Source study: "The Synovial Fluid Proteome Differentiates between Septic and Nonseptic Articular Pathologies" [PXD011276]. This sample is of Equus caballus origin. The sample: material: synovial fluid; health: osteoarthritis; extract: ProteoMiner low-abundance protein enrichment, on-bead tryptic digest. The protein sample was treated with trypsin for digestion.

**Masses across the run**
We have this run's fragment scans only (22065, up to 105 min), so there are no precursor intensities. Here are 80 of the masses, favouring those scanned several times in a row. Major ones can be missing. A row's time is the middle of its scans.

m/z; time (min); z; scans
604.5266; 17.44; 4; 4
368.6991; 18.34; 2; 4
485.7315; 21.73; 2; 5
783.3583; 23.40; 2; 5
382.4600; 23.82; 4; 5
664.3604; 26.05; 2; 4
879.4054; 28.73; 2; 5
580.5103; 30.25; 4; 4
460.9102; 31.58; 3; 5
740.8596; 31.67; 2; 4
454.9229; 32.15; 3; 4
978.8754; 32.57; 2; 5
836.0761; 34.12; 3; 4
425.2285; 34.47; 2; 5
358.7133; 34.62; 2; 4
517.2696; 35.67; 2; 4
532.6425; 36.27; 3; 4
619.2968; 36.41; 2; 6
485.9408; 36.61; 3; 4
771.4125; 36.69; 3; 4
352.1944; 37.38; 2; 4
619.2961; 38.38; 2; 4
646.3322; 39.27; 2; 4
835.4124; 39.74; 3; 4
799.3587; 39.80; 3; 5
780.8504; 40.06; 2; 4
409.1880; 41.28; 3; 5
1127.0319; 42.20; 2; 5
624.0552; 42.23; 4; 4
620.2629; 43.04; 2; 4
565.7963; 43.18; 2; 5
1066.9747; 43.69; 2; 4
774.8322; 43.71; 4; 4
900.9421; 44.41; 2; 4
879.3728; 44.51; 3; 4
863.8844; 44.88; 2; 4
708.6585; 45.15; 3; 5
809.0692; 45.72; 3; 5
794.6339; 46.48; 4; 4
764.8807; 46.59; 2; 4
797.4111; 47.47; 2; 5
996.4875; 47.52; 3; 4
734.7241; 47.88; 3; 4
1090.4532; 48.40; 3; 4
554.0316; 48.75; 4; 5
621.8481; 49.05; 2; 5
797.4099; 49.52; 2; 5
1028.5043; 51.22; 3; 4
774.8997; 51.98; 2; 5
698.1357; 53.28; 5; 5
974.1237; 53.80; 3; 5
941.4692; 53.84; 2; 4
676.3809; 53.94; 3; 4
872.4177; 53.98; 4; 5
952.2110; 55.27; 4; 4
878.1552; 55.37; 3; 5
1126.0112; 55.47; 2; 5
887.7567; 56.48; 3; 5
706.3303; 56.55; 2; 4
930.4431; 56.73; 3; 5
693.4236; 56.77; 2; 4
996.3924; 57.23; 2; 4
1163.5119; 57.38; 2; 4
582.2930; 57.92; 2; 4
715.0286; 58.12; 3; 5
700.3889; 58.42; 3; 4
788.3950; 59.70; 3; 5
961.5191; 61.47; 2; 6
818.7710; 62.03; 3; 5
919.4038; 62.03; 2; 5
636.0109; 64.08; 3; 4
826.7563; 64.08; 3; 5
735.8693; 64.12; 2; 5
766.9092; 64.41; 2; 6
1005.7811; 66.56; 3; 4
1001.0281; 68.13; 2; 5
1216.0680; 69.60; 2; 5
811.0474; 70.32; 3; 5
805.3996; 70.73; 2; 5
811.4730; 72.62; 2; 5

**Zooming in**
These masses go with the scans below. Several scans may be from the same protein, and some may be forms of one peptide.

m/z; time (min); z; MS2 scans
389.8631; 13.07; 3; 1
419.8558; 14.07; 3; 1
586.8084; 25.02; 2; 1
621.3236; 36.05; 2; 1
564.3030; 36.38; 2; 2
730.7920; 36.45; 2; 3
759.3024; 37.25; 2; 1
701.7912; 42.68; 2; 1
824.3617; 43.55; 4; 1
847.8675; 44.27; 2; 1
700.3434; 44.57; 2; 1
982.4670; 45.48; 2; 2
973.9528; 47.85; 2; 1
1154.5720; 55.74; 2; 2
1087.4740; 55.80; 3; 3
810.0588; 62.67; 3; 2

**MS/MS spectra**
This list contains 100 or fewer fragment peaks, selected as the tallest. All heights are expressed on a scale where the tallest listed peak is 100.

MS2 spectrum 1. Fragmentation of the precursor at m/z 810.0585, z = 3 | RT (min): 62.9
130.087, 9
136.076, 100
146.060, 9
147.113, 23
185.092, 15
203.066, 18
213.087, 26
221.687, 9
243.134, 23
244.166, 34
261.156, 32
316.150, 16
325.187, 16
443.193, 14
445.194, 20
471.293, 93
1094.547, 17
Peptide call: SDIEIENGFISEPDFTYPLNK
Match probability: 0.90
Source protein: Complement factor H (CFH, F7E3H8)
Fragment annotation: 136.08 (imm Y), 471.29 (y4), 261.16 (y2), 213.09 (int(PD)), 147.11 (y1), 243.13 (int(IE)), 445.19 (b4), 203.07 (b2), 1094.55 (y9), 325.19 (int(PLN)), 316.15 (b3), 185.09 (int(PD-CO)), 130.09 (y1-NH3)

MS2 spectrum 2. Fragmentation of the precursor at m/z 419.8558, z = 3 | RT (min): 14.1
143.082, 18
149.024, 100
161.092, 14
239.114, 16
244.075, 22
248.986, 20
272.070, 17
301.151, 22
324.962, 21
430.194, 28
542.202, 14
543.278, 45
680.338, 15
Peptide call: QC(cam)TSTHLEN(-nh3)GK
Match probability: 0.40
Source protein: a variant or close relative of Complement factor H (CFH, F7E3H8), if the peptide is right
Fragment annotation: 543.28 (y5), 430.19 (y4), 301.15 (y3), 272.07 (b2-NH3), 680.34 (y6)

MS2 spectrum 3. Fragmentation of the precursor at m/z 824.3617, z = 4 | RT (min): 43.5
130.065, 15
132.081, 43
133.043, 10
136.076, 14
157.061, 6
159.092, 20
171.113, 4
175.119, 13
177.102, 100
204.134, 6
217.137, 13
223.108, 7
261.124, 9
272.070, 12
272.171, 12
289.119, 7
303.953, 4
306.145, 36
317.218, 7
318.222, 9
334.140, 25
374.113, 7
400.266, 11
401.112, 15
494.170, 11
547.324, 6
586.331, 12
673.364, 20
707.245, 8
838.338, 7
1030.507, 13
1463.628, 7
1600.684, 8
Peptide call: (cam)-FEC(cam)SSGLMLDGPTEIHC(cam)SADGNWSGEKPR
Match probability: 0.40
Source protein: Complement factor H (CFH, F7E3H8), if the peptide is right
Fragment annotation: 177.10 (a1), 306.15 (a2), 334.14 (b2), 673.36 (y6), 159.09 (imm W), 175.12 (y1), 1030.51 (y9), 272.17 (y2), 586.33 (y5), 494.17 (b3), 400.27 (y3), 133.04 (imm C(cam)), 707.25 (b6-H2O), 1600.68 (y14), 838.34 (b7), 1463.63 (y13), 171.11 (int(GL))

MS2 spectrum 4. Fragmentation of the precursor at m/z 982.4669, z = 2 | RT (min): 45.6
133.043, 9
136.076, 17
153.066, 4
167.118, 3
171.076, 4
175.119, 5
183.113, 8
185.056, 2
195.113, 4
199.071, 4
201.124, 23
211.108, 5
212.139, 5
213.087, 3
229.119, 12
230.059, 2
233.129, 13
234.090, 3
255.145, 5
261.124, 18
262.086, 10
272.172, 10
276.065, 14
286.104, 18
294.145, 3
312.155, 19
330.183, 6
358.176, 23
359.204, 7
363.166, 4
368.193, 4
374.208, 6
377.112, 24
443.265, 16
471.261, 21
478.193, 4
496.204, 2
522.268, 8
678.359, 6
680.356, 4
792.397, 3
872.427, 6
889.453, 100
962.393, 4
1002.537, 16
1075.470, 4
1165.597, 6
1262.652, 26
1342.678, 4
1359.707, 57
Peptide call: EVTC(cam)DPPYIPNGVYSPR
Match probability: 0.99
Source protein: Complement factor H (CFH, F7E3H8)
Fragment annotation: 889.45 (y8), 1359.71 (y12), 1262.65 (y11), 377.11 (int(TC(cam)D)), 358.18 (int(PPY)), 201.12 (a2), 471.26 (int(PPYI)), 312.16 (b3-H2O), 261.12 (int(PY)), 136.08 (imm Y), 1002.54 (y9), 276.07 (int(C(cam)D)), 233.13 (int(PY-CO)), 229.12 (b2), 272.17 (y2), 262.09 (int(TC(cam))), 133.04 (imm C(cam)), 522.27 (y4), 359.20 (y3), 678.36 (y6), 1165.60 (y10), 872.43 (y8-NH3), 374.21 (int(PYI)), 175.12 (y1), 211.11 (b2-H2O), 255.15 (y2-NH3), 1342.68 (y12-NH3), 1075.47 (b9), 962.39 (b8), 368.19 (int(PNGV)), 195.11 (int(PP)), 680.36 (y12++), 167.12 (int(PP-CO)), 792.40 (y7), 234.09 (int(TC(cam)-CO)), 213.09 (int(DP))

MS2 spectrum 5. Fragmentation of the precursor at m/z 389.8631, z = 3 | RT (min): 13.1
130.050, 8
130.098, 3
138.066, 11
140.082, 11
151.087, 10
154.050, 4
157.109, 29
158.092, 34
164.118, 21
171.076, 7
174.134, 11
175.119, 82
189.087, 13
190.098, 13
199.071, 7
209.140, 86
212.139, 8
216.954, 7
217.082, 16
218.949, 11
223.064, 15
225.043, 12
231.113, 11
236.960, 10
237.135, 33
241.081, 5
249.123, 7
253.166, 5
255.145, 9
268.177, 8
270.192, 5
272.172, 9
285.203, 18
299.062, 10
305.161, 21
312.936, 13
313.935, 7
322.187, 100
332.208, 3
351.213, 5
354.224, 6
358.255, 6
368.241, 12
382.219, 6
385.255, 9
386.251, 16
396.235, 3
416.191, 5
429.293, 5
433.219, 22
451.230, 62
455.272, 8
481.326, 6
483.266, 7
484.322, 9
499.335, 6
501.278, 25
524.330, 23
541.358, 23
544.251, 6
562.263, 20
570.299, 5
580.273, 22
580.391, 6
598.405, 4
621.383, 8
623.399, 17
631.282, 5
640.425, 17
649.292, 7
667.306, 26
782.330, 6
Peptide call: RKTDSEEFR
Match probability: 0.99
Source protein: a variant or close relative of Complement factor H (CFH, F7E3H8)
Fragment annotation: 322.19 (y2), 175.12 (y1), 451.23 (y3), 158.09 (y1-NH3), 157.11 (y1-H2O), 667.31 (y5), 501.28 (b4), 580.27 (y4), 433.22 (y3-H2O), 305.16 (y2-NH3), 562.26 (y4-H2O), 285.20 (b2), 217.08 (int(TD)), 386.25 (b3), 189.09 (int(TD-CO)), 368.24 (b3-H2O), 268.18 (b2-NH3), 199.07 (int(TD-H2O)), 483.27 (b4-H2O), 649.29 (y5-H2O), 782.33 (y6), 358.26 (a3), 570.30 (b5-H2O)

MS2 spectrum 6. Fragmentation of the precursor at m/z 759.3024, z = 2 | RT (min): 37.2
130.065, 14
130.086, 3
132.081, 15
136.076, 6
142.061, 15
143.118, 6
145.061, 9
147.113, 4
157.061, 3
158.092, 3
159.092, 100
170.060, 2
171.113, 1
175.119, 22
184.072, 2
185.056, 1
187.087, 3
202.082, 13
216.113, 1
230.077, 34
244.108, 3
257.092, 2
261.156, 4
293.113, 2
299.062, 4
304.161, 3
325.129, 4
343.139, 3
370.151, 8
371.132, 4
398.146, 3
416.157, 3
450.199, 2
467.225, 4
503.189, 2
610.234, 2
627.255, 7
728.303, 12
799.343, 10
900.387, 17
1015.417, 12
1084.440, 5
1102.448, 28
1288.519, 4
Peptide call: (cam)-DGWSDTATC(cam)YER
Match probability: 0.70
Source protein: Complement factor H (CFH, F7E3H8), if the peptide is right
Fragment annotation: 159.09 (imm W), 230.08 (b2), 1102.45 (y9), 175.12 (y1), 900.39 (y7), 202.08 (a2), 728.30 (y5), 1015.42 (y8), 799.34 (y6), 145.06 (a1), 627.26 (y4), 136.08 (imm Y), 1084.44 (y9-H2O), 1288.52 (y10), 467.23 (y3), 416.16 (b3), 304.16 (y2), 158.09 (y1-NH3), 398.15 (b3-H2O), 244.11 (int(GW)), 293.11 (int(YE)), 503.19 (b4), 610.23 (y4-NH3), 450.20 (y3-NH3), 216.11 (int(GW-CO))

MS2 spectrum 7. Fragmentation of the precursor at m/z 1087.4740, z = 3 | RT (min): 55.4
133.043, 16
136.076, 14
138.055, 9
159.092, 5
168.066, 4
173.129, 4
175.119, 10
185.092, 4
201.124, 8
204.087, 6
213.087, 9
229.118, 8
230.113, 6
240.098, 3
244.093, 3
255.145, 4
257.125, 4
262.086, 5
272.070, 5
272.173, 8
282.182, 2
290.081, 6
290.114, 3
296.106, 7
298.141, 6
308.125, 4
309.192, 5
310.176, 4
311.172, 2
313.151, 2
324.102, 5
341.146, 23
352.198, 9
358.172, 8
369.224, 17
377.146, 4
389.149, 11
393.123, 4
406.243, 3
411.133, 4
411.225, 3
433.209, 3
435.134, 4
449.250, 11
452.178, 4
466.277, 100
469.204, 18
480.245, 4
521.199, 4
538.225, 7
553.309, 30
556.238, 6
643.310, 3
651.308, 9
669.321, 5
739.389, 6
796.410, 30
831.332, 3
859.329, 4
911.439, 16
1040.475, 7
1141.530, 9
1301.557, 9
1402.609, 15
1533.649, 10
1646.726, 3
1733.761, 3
Peptide call: VEC(cam)YSGYSLPDQQSLMTC(cam)TEN(deam)GWSPPPR
Match probability: 0.99
Source protein: Complement factor H (CFH, F7E3H8)
Fragment annotation: 466.28 (y4), 796.41 (y7), 553.31 (y5), 341.15 (int(PDQ)), 469.20 (int(PDQQ)), 369.22 (y3), 911.44 (y8), 133.04 (imm C(cam)), 1402.61 (y12), 136.08 (imm Y), 389.15 (b3), 449.25 (y4-NH3), 1533.65 (y13), 175.12 (y1), 1141.53 (y10), 213.09 (int(PD)), 352.20 (y3-NH3), 1301.56 (y11), 272.17 (y2), 201.12 (a2), 229.12 (b2), 296.11 (int(C(cam)Y-CO)), 1040.48 (y9), 556.24 (int(PDQQS)), 739.39 (y6), 290.08 (int(EC(cam))), 262.09 (int(TC(cam))), 159.09 (imm W), 669.32 (int(PDQQSL)), 324.10 (int(C(cam)Y)), 272.07 (int(EC(cam)-H2O)), 411.13 (int(C(cam)YS)), 185.09 (int(SP)), 255.15 (y2-NH3), 257.13 (int(QQ)), 859.33 (b7), 393.12 (int(MTC(cam))), 308.13 (int(YSG)), 1646.73 (y14), 290.11 (int(YSG-H2O)), 1733.76 (y15), 244.09 (int(DQ)), 433.21 (int(SLMT)), 831.33 (a7)

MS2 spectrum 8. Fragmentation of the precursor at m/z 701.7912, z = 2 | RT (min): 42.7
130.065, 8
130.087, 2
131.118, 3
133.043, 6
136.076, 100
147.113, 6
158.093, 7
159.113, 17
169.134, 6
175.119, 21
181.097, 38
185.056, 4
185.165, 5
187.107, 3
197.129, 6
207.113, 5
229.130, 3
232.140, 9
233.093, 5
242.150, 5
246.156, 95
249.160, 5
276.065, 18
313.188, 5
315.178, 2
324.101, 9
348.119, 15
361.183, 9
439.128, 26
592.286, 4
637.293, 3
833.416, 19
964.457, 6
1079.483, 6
Peptide call: YC(cam)DMPVFEN(deam)AR
Match probability: 0.99
Source protein: Complement factor H (CFH, F7E3H8)
Fragment annotation: 136.08 (imm Y), 246.16 (y2), 439.13 (b3), 175.12 (y1), 833.42 (y7), 276.07 (int(C(cam)D)), 324.10 (b2), 361.18 (y3), 158.09 (y1-NH3), 1079.48 (y9), 133.04 (imm C(cam)), 169.13 (int(PV-CO)), 964.46 (y8), 197.13 (int(PV)), 229.13 (y2-NH3), 637.29 (y5)

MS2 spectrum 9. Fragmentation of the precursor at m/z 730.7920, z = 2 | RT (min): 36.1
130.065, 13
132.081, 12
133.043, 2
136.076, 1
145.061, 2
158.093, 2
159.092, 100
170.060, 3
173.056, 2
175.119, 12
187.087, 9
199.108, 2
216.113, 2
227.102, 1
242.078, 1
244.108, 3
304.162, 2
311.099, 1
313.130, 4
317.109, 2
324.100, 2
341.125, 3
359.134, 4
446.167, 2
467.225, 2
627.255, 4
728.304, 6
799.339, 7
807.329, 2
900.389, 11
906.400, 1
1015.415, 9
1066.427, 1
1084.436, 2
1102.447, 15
Peptide call: DGWSDTATC(cam)YER
Match probability: 0.99
Source protein: Complement factor H (CFH, F7E3H8)
Fragment annotation: 159.09 (imm W), 1102.45 (y9), 175.12 (y1), 900.39 (y7), 1015.42 (y8), 799.34 (y6), 728.30 (y5), 359.13 (b3), 627.26 (y4), 244.11 (int(GW)), 341.13 (b3-H2O), 467.23 (y3), 173.06 (b2), 133.04 (imm C(cam)), 145.06 (a2), 1084.44 (y9-H2O), 158.09 (y1-NH3), 304.16 (y2), 446.17 (b4), 216.11 (int(GW-CO)), 324.10 (int(C(cam)Y)), 136.08 (imm Y)

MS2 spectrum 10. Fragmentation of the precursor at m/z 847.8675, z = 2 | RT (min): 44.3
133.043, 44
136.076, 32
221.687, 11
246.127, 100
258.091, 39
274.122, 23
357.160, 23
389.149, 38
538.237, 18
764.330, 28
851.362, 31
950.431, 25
Peptide call: C(cam)LDPC(cam)VVSPEMMEK
Match probability: 0.90
Source protein: a variant or close relative of Complement factor H (CFH, F7E3H8)
Fragment annotation: 246.13 (a2), 133.04 (a1), 258.09 (int(PC(cam))), 389.15 (b3), 851.36 (y7), 764.33 (y6), 950.43 (y8), 274.12 (b2), 357.16 (int(PC(cam)V)), 538.24 (y4)

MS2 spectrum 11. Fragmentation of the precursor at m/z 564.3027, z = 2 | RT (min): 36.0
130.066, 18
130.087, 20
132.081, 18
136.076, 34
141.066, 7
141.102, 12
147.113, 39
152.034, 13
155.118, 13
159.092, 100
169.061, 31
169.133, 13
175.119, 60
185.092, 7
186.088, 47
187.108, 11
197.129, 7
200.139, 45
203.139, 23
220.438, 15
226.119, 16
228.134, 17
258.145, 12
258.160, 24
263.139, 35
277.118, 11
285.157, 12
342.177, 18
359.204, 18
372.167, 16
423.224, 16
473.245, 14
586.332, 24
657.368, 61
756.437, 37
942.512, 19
Peptide call: GQWVALNPSR
Match probability: 0.99
Source protein: Complement factor H (CFH, F7E3H8)
Fragment annotation: 159.09 (imm W), 657.37 (y6), 175.12 (y1), 186.09 (b2), 200.14 (int(LN-CO)), 756.44 (y7), 169.06 (b2-NH3), 586.33 (y5), 942.51 (y8), 342.18 (y3-NH3), 359.20 (y3), 228.13 (int(LN)), 372.17 (b3), 473.25 (y4), 285.16 (y5-NH3++), 185.09 (int(PS))

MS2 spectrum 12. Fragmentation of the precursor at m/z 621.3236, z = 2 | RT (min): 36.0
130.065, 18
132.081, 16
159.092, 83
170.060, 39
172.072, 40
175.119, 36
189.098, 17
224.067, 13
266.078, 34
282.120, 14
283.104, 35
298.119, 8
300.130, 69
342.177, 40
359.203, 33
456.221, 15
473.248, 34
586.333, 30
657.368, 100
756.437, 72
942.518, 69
Against scan 11, the neutral mass is about 114.04 Da heavier. Recurring here: scan 11's y1, y3, y4, y5, y6, y7 and y8. Shifted by that mass: that scan's b2 to 300.13 (b3 here).
Peptide call: NGQWVALNPSR
Match probability: 0.99
Source protein: Complement factor H (CFH, F7E3H8)
Fragment annotation: 657.37 (y6), 159.09 (imm W), 756.44 (y7), 942.52 (y8), 300.13 (b3), 342.18 (y3-NH3), 172.07 (b2), 175.12 (y1), 283.10 (b3-NH3), 473.25 (y4), 359.20 (y3), 586.33 (y5), 456.22 (y4-NH3), 282.12 (b3-H2O)

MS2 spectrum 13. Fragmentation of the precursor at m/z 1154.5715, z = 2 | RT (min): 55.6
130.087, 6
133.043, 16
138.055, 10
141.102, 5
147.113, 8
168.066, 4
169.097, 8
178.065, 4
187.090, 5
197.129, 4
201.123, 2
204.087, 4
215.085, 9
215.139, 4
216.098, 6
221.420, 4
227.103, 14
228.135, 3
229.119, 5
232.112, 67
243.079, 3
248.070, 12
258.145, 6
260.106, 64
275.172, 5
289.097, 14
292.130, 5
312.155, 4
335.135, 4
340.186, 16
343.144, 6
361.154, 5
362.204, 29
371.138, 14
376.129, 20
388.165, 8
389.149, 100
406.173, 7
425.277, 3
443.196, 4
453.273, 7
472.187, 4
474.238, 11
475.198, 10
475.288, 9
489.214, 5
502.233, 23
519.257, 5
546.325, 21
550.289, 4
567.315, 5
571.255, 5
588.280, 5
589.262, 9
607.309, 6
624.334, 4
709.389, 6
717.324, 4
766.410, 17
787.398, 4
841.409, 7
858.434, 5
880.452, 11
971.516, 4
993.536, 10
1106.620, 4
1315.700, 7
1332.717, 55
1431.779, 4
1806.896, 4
Peptide call: C(cam)VEISC(cam)QVPEILNGYAISQK
Match probability: 0.99
Source protein: Complement factor H (CFH, F7E3H8)
Fragment annotation: 389.15 (b3), 232.11 (a2), 260.11 (b2), 1332.72 (y12), 362.20 (y3), 502.23 (b4), 546.33 (y5), 376.13 (int(SC(cam)Q)), 766.41 (y7), 133.04 (a1), 340.19 (int(PEI)), 289.10 (int(C(cam)Q)), 371.14 (b3-H2O), 227.10 (int(PE)), 248.07 (int(SC(cam))), 880.45 (y8), 474.24 (a4), 993.54 (y9), 475.20 (int(SC(cam)QV)), 475.29 (y4), 589.26 (b5), 388.17 (int(C(cam)QV)), 147.11 (y1), 453.27 (int(PEIL)), 1315.70 (y12-NH3), 406.17 (int(NGYA)), 216.10 (int(SQ)), 709.39 (y6), 258.15 (y2-NH3), 130.09 (y1-NH3), 361.15 (a3), 489.21 (int(ISC(cam)Q)), 275.17 (y2), 571.26 (b5-H2O), 292.13 (int(GYA)), 229.12 (int(VE)), 567.32 (int(PEILN)), 197.13 (int(VP)), 1106.62 (y10), 1431.78 (y13), 1806.90 (y16), 335.14 (int(NGY)), 624.33 (int(PEILNG)), 228.14 (int(QV)), 201.12 (int(IS))

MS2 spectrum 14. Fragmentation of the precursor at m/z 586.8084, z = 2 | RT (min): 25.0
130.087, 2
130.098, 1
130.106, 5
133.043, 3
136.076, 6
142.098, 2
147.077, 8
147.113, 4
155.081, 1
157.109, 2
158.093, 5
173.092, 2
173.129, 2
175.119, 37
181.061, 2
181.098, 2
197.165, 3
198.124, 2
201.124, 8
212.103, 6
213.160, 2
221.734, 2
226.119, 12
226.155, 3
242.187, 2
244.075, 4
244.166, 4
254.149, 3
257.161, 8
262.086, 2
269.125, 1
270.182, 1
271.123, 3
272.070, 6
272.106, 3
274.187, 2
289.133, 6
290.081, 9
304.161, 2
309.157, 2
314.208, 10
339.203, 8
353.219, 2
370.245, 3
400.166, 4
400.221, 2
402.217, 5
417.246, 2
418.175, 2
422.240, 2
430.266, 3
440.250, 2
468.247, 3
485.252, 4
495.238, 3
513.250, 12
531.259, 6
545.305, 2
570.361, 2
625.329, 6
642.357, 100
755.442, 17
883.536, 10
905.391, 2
Peptide call: EC(cam)KIPQIER
Match probability: 0.99
Source protein: Complement factor H (CFH, F7E3H8)
Fragment annotation: 642.36 (y5), 175.12 (y1), 755.44 (y6), 513.25 (b4-H2O), 226.12 (int(PQ)), 883.54 (y7), 290.08 (b2), 339.20 (int(IPQ)), 531.26 (b4), 625.33 (y5-NH3), 289.13 (int(C(cam)K)), 272.07 (b2-H2O), 402.22 (int(C(cam)KI)), 158.09 (y1-NH3), 400.17 (b3-H2O), 133.04 (imm C(cam)), 468.25 (int(PQIE)), 417.25 (y3), 545.31 (y4), 262.09 (a2), 304.16 (y2), 242.19 (int(KI)), 198.12 (int(PQ-CO)), 400.22 (y3-NH3), 418.18 (b3), 157.11 (y1-H2O)

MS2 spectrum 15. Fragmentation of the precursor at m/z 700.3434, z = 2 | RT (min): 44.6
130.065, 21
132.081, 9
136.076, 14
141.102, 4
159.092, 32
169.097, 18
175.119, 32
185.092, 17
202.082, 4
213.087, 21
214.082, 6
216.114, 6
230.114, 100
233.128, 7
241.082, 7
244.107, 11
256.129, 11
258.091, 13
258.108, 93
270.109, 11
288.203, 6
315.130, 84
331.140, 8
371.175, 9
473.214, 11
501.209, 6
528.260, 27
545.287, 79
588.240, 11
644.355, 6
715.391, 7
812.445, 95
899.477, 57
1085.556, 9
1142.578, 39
Peptide call: (cam)-AEGWSPAVPC(cam)LR
Match probability: 0.65
Next best: AE(cam)GWSPAVPC(cam)LR 0.05
Localization is not certain.
Source protein: Complement factor H (CFH, F7E3H8), if the peptide is right
Fragment annotation (top candidate): 230.11 (a2), 812.45 (y7), 258.11 (b2), 315.13 (b3), 545.29 (y4), 899.48 (y8), 1142.58 (y10), 175.12 (y1), 159.09 (imm W), 528.26 (y4-NH3), 169.10 (int(PA)), 185.09 (int(SP)), 258.09 (int(PC(cam))), 244.11 (int(GW)), 473.21 (a4), 588.24 (b5), 256.13 (int(SPA)), 1085.56 (y9), 371.18 (int(PC(cam)L)), 331.14 (int(GWS)), 715.39 (y6), 644.36 (y5), 288.20 (y2), 501.21 (b4), 216.11 (int(GW-CO)), 141.10 (int(PA-CO))

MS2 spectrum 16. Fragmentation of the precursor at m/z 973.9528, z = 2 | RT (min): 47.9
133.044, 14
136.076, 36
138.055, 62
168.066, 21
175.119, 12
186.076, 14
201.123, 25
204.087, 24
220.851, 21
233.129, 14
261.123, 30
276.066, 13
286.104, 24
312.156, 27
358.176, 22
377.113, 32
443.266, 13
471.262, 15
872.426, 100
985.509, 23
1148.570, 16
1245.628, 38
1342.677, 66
Peptide call: EVTC(cam)DPPYIPN(-nh3)GVYSPR
Match probability: 0.35
Source protein: Complement factor H (CFH, F7E3H8), if the peptide is right
Fragment annotation: 872.43 (y8), 1342.68 (y12), 1245.63 (y11), 136.08 (imm Y), 377.11 (int(TC(cam)D)), 261.12 (int(PY)), 312.16 (b3-H2O), 201.12 (a2), 985.51 (y9), 358.18 (int(PPY)), 1148.57 (y10), 471.26 (int(PPYI)), 133.04 (imm C(cam)), 233.13 (int(PY-CO)), 276.07 (int(C(cam)D)), 175.12 (y1)

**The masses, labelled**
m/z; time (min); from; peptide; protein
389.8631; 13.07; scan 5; RKTDSEEFR; a variant or close relative of CFH
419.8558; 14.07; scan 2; QC(cam)TSTHLEN(-nh3)GK (only a guess); a variant or close relative of CFH, if the peptide is right
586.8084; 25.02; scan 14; EC(cam)KIPQIER; CFH
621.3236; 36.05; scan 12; NGQWVALNPSR; CFH
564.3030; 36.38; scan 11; GQWVALNPSR; CFH
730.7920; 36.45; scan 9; DGWSDTATC(cam)YER; CFH
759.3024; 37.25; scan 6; (cam)-DGWSDTATC(cam)YER (uncertain); CFH, if the peptide is right
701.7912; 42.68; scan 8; YC(cam)DMPVFEN(deam)AR; CFH
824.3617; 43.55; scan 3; (cam)-FEC(cam)SSGLMLDGPTEIHC(cam)SADGNWSGEKPR (only a guess); CFH, if the peptide is right
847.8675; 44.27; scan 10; C(cam)LDPC(cam)VVSPEMMEK; a variant or close relative of CFH
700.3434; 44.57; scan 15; (cam)-AEGWSPAVPC(cam)LR (uncertain); CFH, if the peptide is right
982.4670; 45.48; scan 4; EVTC(cam)DPPYIPNGVYSPR; CFH
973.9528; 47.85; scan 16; EVTC(cam)DPPYIPN(-nh3)GVYSPR (only a guess); CFH, if the peptide is right
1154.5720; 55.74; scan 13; C(cam)VEISC(cam)QVPEILNGYAISQK; CFH
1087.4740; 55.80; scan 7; VEC(cam)YSGYSLPDQQSLMTC(cam)TEN(deam)GWSPPPR; CFH
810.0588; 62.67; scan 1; SDIEIENGFISEPDFTYPLNK; CFH

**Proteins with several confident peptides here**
- Scans 1, 4, 5, 7, 8, 9, 10, 11, 12, 13 and 14: 11 peptides of Complement factor H (CFH, F7E3H8) or of its close relatives. Scans 2, 3, 6, 15 and 16 may belong here too.